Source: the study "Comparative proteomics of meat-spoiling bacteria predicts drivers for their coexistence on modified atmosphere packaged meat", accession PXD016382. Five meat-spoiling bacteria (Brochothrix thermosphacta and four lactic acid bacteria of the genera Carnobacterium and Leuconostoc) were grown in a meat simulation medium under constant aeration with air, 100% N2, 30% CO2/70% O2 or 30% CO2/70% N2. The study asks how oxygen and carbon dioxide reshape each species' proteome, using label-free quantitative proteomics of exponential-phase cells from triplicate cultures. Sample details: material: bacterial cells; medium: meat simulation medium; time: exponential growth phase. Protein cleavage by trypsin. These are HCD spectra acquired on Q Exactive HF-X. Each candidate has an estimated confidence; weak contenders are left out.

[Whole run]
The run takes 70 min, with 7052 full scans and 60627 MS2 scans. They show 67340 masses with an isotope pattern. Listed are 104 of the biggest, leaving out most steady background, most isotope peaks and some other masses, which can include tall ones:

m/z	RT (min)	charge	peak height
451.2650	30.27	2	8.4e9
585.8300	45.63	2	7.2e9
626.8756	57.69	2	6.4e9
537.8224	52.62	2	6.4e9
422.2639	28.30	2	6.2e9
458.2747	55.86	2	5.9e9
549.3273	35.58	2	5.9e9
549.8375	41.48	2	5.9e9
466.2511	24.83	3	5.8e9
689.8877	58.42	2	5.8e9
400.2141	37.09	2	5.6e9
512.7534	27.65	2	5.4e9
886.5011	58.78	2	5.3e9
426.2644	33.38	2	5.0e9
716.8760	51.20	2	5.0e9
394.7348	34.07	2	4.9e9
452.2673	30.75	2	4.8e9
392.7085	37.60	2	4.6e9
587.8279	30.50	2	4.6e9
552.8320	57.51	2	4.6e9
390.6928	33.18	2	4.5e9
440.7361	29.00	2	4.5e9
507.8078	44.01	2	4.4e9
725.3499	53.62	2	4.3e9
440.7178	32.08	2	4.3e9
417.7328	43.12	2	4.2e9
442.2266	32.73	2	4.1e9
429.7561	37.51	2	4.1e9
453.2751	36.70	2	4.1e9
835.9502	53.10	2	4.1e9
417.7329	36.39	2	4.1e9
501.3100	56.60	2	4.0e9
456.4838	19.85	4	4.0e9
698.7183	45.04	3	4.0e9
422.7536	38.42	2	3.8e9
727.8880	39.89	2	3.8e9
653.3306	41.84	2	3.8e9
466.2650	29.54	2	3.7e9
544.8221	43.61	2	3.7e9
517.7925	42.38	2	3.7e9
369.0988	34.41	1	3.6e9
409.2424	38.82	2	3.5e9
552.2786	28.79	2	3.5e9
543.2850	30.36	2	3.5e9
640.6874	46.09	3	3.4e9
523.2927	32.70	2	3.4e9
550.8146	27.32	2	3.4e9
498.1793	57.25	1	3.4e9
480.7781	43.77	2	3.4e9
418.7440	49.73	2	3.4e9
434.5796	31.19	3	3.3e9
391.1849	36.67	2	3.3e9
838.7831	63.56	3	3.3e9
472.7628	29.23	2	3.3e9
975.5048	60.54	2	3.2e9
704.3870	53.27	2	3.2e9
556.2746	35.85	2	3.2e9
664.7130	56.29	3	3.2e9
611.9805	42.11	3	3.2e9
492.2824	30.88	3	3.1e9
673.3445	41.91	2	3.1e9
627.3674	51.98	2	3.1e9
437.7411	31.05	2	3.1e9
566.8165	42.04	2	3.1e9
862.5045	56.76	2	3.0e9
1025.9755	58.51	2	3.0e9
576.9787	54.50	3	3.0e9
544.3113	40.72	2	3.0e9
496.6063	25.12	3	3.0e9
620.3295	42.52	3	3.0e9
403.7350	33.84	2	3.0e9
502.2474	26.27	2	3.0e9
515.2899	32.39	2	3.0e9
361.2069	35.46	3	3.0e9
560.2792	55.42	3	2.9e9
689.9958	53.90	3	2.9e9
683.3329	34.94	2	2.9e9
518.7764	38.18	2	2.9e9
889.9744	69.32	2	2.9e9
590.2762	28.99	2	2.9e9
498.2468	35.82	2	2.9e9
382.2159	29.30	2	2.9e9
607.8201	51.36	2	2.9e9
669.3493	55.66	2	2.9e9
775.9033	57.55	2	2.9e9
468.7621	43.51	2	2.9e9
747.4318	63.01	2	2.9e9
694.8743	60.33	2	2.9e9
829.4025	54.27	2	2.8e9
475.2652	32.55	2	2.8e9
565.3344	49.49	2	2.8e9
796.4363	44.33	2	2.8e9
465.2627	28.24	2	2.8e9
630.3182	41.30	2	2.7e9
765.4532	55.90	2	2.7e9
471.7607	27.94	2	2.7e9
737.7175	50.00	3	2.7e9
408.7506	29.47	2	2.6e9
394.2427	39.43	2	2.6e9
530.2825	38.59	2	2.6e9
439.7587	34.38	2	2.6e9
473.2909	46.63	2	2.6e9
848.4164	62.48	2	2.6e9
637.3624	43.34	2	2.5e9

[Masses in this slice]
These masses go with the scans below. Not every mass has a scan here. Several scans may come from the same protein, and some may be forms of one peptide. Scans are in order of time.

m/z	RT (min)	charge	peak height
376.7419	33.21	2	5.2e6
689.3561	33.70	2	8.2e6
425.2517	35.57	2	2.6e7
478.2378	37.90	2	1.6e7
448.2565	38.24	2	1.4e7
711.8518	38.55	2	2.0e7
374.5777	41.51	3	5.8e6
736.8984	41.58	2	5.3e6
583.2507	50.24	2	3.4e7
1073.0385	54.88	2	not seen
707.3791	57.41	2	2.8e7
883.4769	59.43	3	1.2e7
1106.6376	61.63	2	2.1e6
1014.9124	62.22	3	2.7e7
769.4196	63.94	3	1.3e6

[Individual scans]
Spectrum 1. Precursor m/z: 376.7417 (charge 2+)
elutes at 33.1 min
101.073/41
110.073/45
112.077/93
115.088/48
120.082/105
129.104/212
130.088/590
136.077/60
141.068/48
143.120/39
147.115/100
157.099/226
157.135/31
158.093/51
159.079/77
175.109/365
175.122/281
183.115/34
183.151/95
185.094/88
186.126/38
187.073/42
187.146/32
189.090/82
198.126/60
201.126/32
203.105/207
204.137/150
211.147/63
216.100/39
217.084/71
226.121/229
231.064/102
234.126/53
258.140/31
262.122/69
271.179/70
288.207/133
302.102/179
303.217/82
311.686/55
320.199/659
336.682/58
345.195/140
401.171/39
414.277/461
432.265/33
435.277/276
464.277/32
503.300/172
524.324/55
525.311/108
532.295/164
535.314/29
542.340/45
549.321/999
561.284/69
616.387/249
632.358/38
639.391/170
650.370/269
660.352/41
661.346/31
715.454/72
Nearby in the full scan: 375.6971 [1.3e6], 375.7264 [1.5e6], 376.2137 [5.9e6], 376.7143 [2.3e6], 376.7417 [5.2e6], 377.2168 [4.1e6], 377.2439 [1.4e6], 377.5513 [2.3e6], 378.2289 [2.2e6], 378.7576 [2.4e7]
Ion assignments:
320.199  y_6 2+
130.088  y_1-NH3
414.277  y_4
129.104  y_1-H2O
639.391  y_6
204.137  y_2
525.311  y_5-NH3
147.115  y_1
183.151  a_2
211.147  b_2
311.686  y_6-NH3 2+
542.340  y_5
101.073  immonium Q
186.126  y_2-H2O
Candidates:
  LPQPIGK, 0.99
Source protein: Carbamoyl phosphate synthase large chain (carB, A0ABS7V3S6)

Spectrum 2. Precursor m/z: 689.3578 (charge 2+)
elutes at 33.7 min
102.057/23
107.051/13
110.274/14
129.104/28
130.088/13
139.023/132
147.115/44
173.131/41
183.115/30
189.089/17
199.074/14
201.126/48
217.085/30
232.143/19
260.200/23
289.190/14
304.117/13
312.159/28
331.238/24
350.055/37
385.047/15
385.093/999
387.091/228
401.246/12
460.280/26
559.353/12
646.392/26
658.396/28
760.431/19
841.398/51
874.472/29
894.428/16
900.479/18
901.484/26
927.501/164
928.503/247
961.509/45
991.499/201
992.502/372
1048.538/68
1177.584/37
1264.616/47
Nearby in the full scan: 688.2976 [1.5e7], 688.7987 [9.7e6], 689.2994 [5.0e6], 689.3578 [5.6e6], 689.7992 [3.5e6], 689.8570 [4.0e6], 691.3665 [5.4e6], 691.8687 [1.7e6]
Ion assignments:
1048.538  y_10
201.126  b_2
1264.616  y_12
961.509  y_9
147.115  y_1
173.131  a_2
1177.584  y_11
183.115  b_2-H2O
874.472  y_8
129.104  y_1-H2O
312.159  b_3-H2O
460.280  y_4
331.238  y_3
260.200  y_2
102.057  immonium E
760.431  y_7
130.088  y_1-NH3
559.353  y_5
Candidates:
  ISESSNNSVEALK, 0.99
Source protein: Carbamoyl phosphate synthase large chain (carB, A0ABS7V3S6)

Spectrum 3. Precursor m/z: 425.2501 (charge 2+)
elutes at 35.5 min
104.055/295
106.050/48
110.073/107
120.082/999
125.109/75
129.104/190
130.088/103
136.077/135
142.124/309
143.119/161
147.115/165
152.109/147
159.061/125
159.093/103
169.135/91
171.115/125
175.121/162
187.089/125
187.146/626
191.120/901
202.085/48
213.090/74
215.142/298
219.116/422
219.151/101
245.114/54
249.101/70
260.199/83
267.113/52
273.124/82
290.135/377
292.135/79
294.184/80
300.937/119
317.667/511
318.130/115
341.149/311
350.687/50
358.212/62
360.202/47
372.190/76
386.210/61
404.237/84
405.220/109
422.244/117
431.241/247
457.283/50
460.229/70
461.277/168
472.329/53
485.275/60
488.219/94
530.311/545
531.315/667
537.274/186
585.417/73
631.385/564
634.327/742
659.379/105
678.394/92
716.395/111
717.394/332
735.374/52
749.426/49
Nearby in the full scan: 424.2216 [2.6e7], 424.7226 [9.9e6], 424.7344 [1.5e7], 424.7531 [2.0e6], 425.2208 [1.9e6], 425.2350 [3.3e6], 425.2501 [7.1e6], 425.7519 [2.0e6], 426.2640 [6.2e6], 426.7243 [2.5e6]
Ion assignments:
120.082  immonium F
191.120  a_2
631.385  y_6
219.116  b_2
129.104  y_1-H2O
461.277  y_4
147.115  y_1
405.220  internal-FVAS
130.088  y_1-NH3
260.199  y_2
273.124  internal-ASN
372.190  internal-VASN
386.210  internal-ASNI
Candidates:
  AFVASNIK, 0.95
Source protein: Carbamoyl phosphate synthase large chain (carB, A0ABS7V3S6)
Probably mixed in: MWVANAR/2 at m/z 424.22, with y_1 175.121, b_2 318.130, y_3 360.202, y_4 431.241, y_5 530.311, y_6 716.395

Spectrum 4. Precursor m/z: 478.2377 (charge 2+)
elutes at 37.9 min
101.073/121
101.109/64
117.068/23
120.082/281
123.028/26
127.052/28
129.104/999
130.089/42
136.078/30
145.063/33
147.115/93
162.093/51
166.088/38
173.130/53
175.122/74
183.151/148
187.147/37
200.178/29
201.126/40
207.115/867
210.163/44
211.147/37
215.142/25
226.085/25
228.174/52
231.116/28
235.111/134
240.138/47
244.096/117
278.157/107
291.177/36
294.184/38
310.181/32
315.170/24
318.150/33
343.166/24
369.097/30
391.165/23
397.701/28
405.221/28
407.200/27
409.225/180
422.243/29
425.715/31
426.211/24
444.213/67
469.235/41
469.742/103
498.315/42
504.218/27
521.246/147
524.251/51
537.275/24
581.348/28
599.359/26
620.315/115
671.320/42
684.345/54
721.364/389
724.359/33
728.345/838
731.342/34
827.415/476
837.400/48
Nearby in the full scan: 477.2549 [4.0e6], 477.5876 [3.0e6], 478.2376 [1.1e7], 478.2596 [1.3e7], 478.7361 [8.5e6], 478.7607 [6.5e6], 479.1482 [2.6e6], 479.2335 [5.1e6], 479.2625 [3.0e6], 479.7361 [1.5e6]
Ion assignments:
129.104  y_1-H2O
207.115  a_2
721.364  y_6
120.082  immonium F
521.246  y_4
235.111  b_2
620.315  y_5
278.157  y_2
147.115  y_1
444.213  internal-TVNE
101.109  immonium K
130.089  y_1-NH3
469.235  parent-H2O 2+
318.150  b_3-H2O
425.715  y_7-H2O 2+
504.218  y_4-NH3
407.200  y_3
343.166  internal-VNE
426.211  y_7-NH3 2+
315.170  internal-TVN
Candidates:
  SFTVNEMK, 0.99
Source protein: Carbamoyl phosphate synthase large chain (carB, A0ABS7V3S6)
Probably mixed in: KVGFDSFR/2 at m/z 478.26, with y_1 175.122, b_2 228.174, y_3 409.225, y_4 524.251, y_5 671.320, y_6 728.345, y_7 827.415

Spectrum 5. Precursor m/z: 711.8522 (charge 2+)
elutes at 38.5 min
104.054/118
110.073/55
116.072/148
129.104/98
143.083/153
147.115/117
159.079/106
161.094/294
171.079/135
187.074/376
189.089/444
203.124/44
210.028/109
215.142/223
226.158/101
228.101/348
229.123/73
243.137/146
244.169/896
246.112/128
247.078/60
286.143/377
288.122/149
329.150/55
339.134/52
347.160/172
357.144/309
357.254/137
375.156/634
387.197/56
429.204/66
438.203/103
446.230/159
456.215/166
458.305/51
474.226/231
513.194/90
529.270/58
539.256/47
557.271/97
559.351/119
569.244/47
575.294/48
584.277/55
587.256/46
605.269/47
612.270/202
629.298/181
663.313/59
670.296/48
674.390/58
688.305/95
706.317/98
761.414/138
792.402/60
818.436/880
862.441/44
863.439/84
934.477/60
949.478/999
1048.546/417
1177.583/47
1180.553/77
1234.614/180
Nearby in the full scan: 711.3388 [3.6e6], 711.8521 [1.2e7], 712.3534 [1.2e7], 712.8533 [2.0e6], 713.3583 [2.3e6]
Ion assignments:
949.478  y_9
244.169  y_2
818.436  y_8
375.156  b_4
189.089  b_2
1048.546  y_10
286.143  internal-GEV
187.074  internal-GE
228.101  b_3-H2O
357.144  b_4-H2O
161.094  a_2
474.226  b_5
215.142  internal-TL
1234.614  y_12
347.160  a_4
456.215  b_5-H2O
446.230  a_5
288.122  internal-TGE
761.414  y_7
357.254  y_3
171.079  b_2-H2O
246.112  b_3
559.351  y_5
104.054  immonium M
147.115  y_1
159.079  internal-TG
226.158  y_2-H2O
129.104  y_1-H2O
229.123  internal-EV
458.305  y_4
1177.583  y_11
605.269  b_6
587.256  b_6-H2O
Candidates:
  STGEVMGSDTTLPK, 0.99
Source protein: Carbamoyl phosphate synthase large chain (carB, A0ABS7V3S6)

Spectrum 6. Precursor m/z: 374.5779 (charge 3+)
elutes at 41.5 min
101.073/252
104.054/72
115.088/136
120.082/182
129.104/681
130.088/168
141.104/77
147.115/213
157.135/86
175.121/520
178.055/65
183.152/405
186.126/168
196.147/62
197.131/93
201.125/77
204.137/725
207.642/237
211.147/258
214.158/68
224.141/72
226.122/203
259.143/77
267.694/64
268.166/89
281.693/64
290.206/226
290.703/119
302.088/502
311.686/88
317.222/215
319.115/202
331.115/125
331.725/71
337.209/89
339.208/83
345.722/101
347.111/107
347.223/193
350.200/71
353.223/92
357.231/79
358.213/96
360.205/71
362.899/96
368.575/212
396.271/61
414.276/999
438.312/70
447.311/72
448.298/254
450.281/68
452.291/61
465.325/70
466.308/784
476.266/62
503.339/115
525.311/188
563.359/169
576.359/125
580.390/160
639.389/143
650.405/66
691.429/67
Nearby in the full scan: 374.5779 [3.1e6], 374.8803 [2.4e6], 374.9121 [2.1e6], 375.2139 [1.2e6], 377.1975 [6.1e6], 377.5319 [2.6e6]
Relative to scan 1, this peptide measures about 369.24 Da heavier. Recurring here: scan 1's y_1, y_2, y_4 and y_6. Shifted by that mass: that scan's b_2 to 580.390 (b_5 here).
Ion assignments:
414.276  y_4
466.308  b_4-NH3
204.137  y_2
129.104  y_1-H2O
183.152  internal-LP-CO
211.147  internal-LP
101.073  a_1
207.642  y_4 2+
317.222  y_3
147.115  y_1
368.575  parent-H2O 3+
226.122  internal-PQ
525.311  y_5-NH3
563.359  b_5-NH3
130.088  y_1-NH3
186.126  y_2-H2O
580.390  b_5
639.389  y_6
345.722  b_6-H2O 2+
353.223  b_3-NH3
311.686  y_6-NH3 2+
339.208  internal-LPQ
224.141  b_2-H2O
465.325  b_4-H2O
214.158  a_2
691.429  b_6-NH3
281.693  b_5-H2O 2+
Candidates:
  QLKLPQPIGK, 0.99
Source protein: Carbamoyl phosphate synthase large chain (carB, A0ABS7V3S6)

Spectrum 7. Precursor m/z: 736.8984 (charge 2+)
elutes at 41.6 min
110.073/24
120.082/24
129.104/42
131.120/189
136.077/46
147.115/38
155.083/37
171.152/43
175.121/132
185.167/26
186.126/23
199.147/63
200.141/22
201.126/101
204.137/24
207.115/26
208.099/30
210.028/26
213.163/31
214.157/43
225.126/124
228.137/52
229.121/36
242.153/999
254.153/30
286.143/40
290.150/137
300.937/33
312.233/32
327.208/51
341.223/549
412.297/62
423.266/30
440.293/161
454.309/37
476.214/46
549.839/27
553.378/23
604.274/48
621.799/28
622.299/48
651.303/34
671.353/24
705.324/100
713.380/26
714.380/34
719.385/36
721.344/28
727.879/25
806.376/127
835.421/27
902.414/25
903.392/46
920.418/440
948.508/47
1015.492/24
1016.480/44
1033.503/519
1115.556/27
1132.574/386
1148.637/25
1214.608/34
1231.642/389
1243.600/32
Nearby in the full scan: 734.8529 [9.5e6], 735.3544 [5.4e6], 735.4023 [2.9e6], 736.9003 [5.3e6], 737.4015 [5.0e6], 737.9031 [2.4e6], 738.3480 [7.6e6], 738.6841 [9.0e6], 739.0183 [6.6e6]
Ion assignments:
242.153  b_2
341.223  b_3
1033.503  y_9
920.418  y_8
1231.642  y_11
1132.574  y_10
440.293  b_4
290.150  y_2
175.121  y_1
806.376  y_7
225.126  b_2-NH3
705.324  y_6
199.147  internal-VV
412.297  a_4
228.137  internal-QV
327.208  internal-QVV
604.274  y_5
476.214  y_4
903.392  y_8-NH3
1016.480  y_9-NH3
214.157  a_2
171.152  internal-VV-CO
1214.608  y_11-NH3
312.233  internal-VVI
213.163  internal-VI
423.266  b_4-NH3
1115.556  y_10-NH3
185.167  internal-VI-CO
902.414  y_8-H2O
1015.492  y_9-H2O
671.353  y_12-H2O 2+
553.378  b_5
200.141  internal-QV-CO
Candidates:
  LQVVINTTQADDR, 0.99
Source protein: Carbamoyl phosphate synthase large chain (carB, A0ABS7V3S6)

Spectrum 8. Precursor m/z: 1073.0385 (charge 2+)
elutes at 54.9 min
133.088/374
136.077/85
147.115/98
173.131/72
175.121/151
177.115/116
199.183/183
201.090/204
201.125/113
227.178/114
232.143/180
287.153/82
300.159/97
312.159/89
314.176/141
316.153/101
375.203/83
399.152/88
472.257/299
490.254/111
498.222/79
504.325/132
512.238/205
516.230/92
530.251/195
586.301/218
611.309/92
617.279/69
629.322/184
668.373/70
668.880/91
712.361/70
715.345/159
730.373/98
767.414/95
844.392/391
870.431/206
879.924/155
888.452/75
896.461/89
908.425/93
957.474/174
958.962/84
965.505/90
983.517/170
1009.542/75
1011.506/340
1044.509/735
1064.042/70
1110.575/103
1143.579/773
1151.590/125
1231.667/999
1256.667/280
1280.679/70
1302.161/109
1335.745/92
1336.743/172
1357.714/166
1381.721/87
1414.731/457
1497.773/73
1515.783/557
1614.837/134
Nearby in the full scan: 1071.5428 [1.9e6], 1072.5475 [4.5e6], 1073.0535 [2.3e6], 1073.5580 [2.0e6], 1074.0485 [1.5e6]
Ion assignments:
1011.506  y_9
1110.575  y_10
147.115  y_1
300.159  b_3
1381.721  y_13
1280.679  y_12
617.279  b_6-H2O
Candidates:
  LADMGFETGLVPADDMVHVK, 0.90
Source protein: Carbamoyl phosphate synthase large chain (carB, A0ABS7V3S6)

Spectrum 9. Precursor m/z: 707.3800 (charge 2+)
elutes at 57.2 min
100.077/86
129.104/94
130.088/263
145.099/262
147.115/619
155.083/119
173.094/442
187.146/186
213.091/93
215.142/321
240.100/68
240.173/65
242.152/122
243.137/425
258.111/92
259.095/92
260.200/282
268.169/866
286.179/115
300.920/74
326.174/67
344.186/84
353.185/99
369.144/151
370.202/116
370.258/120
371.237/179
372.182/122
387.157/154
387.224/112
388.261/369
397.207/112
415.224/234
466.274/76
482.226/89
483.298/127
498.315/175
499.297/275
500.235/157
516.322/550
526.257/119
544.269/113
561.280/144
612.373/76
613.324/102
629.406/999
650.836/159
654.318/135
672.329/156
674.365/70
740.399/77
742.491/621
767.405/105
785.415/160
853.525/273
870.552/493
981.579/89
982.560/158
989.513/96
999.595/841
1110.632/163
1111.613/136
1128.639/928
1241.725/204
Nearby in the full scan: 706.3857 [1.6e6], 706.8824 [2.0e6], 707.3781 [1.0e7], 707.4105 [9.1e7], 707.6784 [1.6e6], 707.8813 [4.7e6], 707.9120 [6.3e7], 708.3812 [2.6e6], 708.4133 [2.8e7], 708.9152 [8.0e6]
Ion assignments:
147.115  y_1
130.088  y_1-NH3
650.836  y_12 2+
561.280  y_5
989.513  y_9
129.104  y_1-H2O
740.399  b_7
674.365  y_6
326.174  b_3
Candidates:
  LPDVDSLLGPEMK, 0.90
Source protein: Carbamoyl phosphate synthase large chain (carB, A0ABS7V3S6)
Probably mixed in: ATIEEQLLQQIK/2 at m/z 707.41, with b_2 173.094, y_2 260.200, b_3 286.179, y_3 388.261, b_4 415.224, y_4 516.322, b_5 544.269, y_5 629.406, b_6 672.329, y_6 742.491, b_7 785.415, y_7 870.552, y_8 999.595, y_9 1128.639, y_10 1241.725

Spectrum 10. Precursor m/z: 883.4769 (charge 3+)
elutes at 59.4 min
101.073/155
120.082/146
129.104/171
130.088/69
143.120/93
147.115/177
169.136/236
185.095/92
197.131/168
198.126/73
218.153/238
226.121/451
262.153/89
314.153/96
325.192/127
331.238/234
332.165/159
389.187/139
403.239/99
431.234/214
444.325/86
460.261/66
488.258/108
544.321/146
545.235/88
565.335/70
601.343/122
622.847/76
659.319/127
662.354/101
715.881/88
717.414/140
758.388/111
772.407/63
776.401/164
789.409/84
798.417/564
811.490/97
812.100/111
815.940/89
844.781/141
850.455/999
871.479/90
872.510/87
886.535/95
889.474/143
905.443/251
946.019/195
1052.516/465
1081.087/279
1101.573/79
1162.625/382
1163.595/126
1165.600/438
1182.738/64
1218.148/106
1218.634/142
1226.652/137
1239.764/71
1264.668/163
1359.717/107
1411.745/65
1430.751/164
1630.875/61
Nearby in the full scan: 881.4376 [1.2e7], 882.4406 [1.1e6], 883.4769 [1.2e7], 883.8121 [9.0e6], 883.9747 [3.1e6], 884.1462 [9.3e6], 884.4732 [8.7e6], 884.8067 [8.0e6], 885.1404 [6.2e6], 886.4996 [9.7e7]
Ion assignments:
850.455  y_23 3+
1162.625  y_21 2+
1081.087  y_20 2+
218.153  y_2
169.136  a_2
331.238  y_3
946.019  y_17 2+
147.115  y_1
129.104  y_1-H2O
197.131  b_2
1430.751  y_13
101.073  immonium Q
120.082  immonium F
889.474  y_16 2+
389.187  internal-PQY
1226.652  y_22 2+
325.192  b_3
659.319  b_6
758.388  b_7
488.258  b_4
1359.717  y_12
886.535  y_8
871.479  b_8
815.940  y_15 2+
715.881  y_13 2+
444.325  y_4
622.847  y_11 2+
565.335  y_10 2+
130.088  y_1-NH3
460.261  a_4
1630.875  y_15
Candidates:
  VPQYGNVLFTVADDDKEEALILAK, 0.99
Source protein: Carbamoyl phosphate synthase large chain (carB, A0ABS7V3S6)
Probably mixed in: GIPSFVLFENGTEISR/2 at m/z 883.47, with y_2 262.153, b_6 601.343, y_6 662.354, y_7 776.401, y_8 905.443, y_9 1052.516, y_10 1165.600, y_11 1264.668, y_12 1411.745

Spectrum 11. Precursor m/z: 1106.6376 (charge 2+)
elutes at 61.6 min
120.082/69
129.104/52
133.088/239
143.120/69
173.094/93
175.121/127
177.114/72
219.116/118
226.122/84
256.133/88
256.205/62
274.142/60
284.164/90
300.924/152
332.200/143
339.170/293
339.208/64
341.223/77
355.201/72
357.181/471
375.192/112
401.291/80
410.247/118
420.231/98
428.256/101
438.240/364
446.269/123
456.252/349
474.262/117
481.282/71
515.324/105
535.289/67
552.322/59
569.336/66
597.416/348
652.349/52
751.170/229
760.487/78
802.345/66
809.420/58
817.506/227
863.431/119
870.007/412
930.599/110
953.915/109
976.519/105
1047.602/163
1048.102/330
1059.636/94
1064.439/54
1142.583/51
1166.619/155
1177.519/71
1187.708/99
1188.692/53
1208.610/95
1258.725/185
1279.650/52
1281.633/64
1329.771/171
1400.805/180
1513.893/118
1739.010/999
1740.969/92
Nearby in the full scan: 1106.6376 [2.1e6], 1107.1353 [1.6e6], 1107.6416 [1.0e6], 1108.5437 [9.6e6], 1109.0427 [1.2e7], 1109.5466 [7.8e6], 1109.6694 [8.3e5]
Ion assignments:
1739.010  y_17
357.181  b_4-H2O
870.007  y_17 2+
456.252  b_5-H2O
597.416  y_5
1048.102  y_21-NH3 2+ M+1
817.506  y_7
1258.725  y_11
1400.805  y_13
1329.771  y_12
1047.602  y_21-NH3 2+
175.121  y_1
446.269  a_5
410.247  internal-PGALA
1513.893  y_14
474.262  b_5
375.192  b_4
1059.636  y_9
173.094  b_2
256.133  b_3-H2O
226.122  internal-PGA
401.291  y_3
760.487  y_6
355.201  internal-TVPG
481.282  internal-PGALAA
339.208  internal-PGAL
274.142  b_3
Candidates:
  TATTVPGALAAAQEIGYPVLIR, 0.99
Source protein: Carbamoyl phosphate synthase large chain (carB, A0ABS7V3S6)

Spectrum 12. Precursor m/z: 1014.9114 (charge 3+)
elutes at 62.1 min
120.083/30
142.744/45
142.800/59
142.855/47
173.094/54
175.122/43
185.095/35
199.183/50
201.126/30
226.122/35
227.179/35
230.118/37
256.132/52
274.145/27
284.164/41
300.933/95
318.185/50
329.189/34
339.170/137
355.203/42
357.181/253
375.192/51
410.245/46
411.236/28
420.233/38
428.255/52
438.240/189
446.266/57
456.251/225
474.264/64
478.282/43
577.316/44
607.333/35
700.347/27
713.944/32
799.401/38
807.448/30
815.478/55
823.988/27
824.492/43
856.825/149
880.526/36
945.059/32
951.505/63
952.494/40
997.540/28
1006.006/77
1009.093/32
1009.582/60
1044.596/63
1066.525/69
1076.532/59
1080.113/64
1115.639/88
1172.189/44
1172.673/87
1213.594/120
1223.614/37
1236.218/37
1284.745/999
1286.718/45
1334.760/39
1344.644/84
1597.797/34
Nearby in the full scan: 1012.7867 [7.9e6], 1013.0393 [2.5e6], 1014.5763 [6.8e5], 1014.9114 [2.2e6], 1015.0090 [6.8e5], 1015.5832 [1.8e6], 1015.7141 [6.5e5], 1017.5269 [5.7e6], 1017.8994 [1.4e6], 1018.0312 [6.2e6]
Ion assignments:
1284.745  y_25 2+
357.181  b_4-H2O
456.251  b_5-H2O
1115.639  y_21 2+
474.264  b_5
1080.113  y_20 2+
1044.596  y_19 2+
446.266  a_5
815.478  y_15-NH3 2+
173.094  b_2
256.132  b_3-H2O
375.192  b_4
410.245  internal-PGALA
1172.189  y_22 2+
175.122  y_1
824.492  y_15 2+ M+1
355.203  internal-TVPG
1236.218  y_24 2+
880.526  y_16 2+
226.122  internal-PGA
1009.093  y_18 2+
945.059  y_17 2+
713.944  y_13 2+
274.145  b_3
823.988  y_15 2+
Candidates:
  TATTVPGALAAAQEIGYPVLIRPSYVLGGR as its M+1 isotope, 0.90
Source protein: Carbamoyl phosphate synthase large chain (carB, A0ABS7V3S6)

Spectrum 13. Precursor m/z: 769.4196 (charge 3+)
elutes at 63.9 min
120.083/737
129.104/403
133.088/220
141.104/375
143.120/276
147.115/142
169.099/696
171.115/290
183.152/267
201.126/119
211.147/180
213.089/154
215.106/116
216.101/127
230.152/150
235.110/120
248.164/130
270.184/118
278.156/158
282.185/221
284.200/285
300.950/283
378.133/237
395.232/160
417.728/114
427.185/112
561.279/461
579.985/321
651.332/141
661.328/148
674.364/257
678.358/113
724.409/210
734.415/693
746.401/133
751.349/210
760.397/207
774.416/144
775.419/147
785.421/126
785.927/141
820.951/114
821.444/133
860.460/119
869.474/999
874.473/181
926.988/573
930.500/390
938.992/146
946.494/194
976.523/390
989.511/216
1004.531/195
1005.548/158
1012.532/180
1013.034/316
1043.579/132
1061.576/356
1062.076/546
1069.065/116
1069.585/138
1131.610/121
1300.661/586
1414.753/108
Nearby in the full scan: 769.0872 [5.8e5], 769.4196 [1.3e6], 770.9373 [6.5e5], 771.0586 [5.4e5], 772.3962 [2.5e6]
Ion assignments:
120.083  immonium F
169.099  b_2
1300.661  y_12
561.279  y_5
129.104  y_1-H2O
930.500  y_17-NH3 2+
141.104  a_2
1013.034  y_18 2+ M+1
284.200  internal-LLG
674.364  y_6
282.185  b_3
989.511  y_9
874.473  y_8
1012.532  y_18 2+
278.156  y_2
1005.548  b_19-H2O 2+
938.992  y_17 2+
147.115  y_1
746.401  b_7-H2O
1069.065  y_19 2+
427.185  internal-PDVD
1414.753  b_13-NH3
Candidates:
  APIFSFTKLPDVDSLLGPEMK as its M+1 isotope, 0.99
Source protein: Carbamoyl phosphate synthase large chain (carB, A0ABS7V3S6)

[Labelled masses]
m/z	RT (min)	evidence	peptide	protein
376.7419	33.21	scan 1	LPQPIGK	carB
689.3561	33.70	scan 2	ISESSNNSVEALK	carB
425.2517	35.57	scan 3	AFVASNIK	carB
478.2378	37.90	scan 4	SFTVNEMK	carB
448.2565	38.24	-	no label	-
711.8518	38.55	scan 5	STGEVMGSDTTLPK	carB
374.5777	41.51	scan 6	QLKLPQPIGK	carB
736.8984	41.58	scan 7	LQVVINTTQADDR	carB
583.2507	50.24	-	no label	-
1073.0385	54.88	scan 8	LADMGFETGLVPADDMVHVK	carB
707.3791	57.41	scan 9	LPDVDSLLGPEMK	carB
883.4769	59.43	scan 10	VPQYGNVLFTVADDDKEEALILAK	carB
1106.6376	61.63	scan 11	TATTVPGALAAAQEIGYPVLIR	carB
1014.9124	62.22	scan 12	TATTVPGALAAAQEIGYPVLIRPSYVLGGR as its M+1 isotope	carB
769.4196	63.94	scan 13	APIFSFTKLPDVDSLLGPEMK as its M+1 isotope	carB

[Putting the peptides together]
- Scans 1, 2, 3, 4, 5, 6, 7, 8, 9, 10, 11, 12 and 13: 13 peptides of Carbamoyl phosphate synthase large chain (carB, A0ABS7V3S6). These scans cover residues 676-715, 865-919, 924-955, 987-999, 1003-1015 and 1052-1059 of its 1059 residues.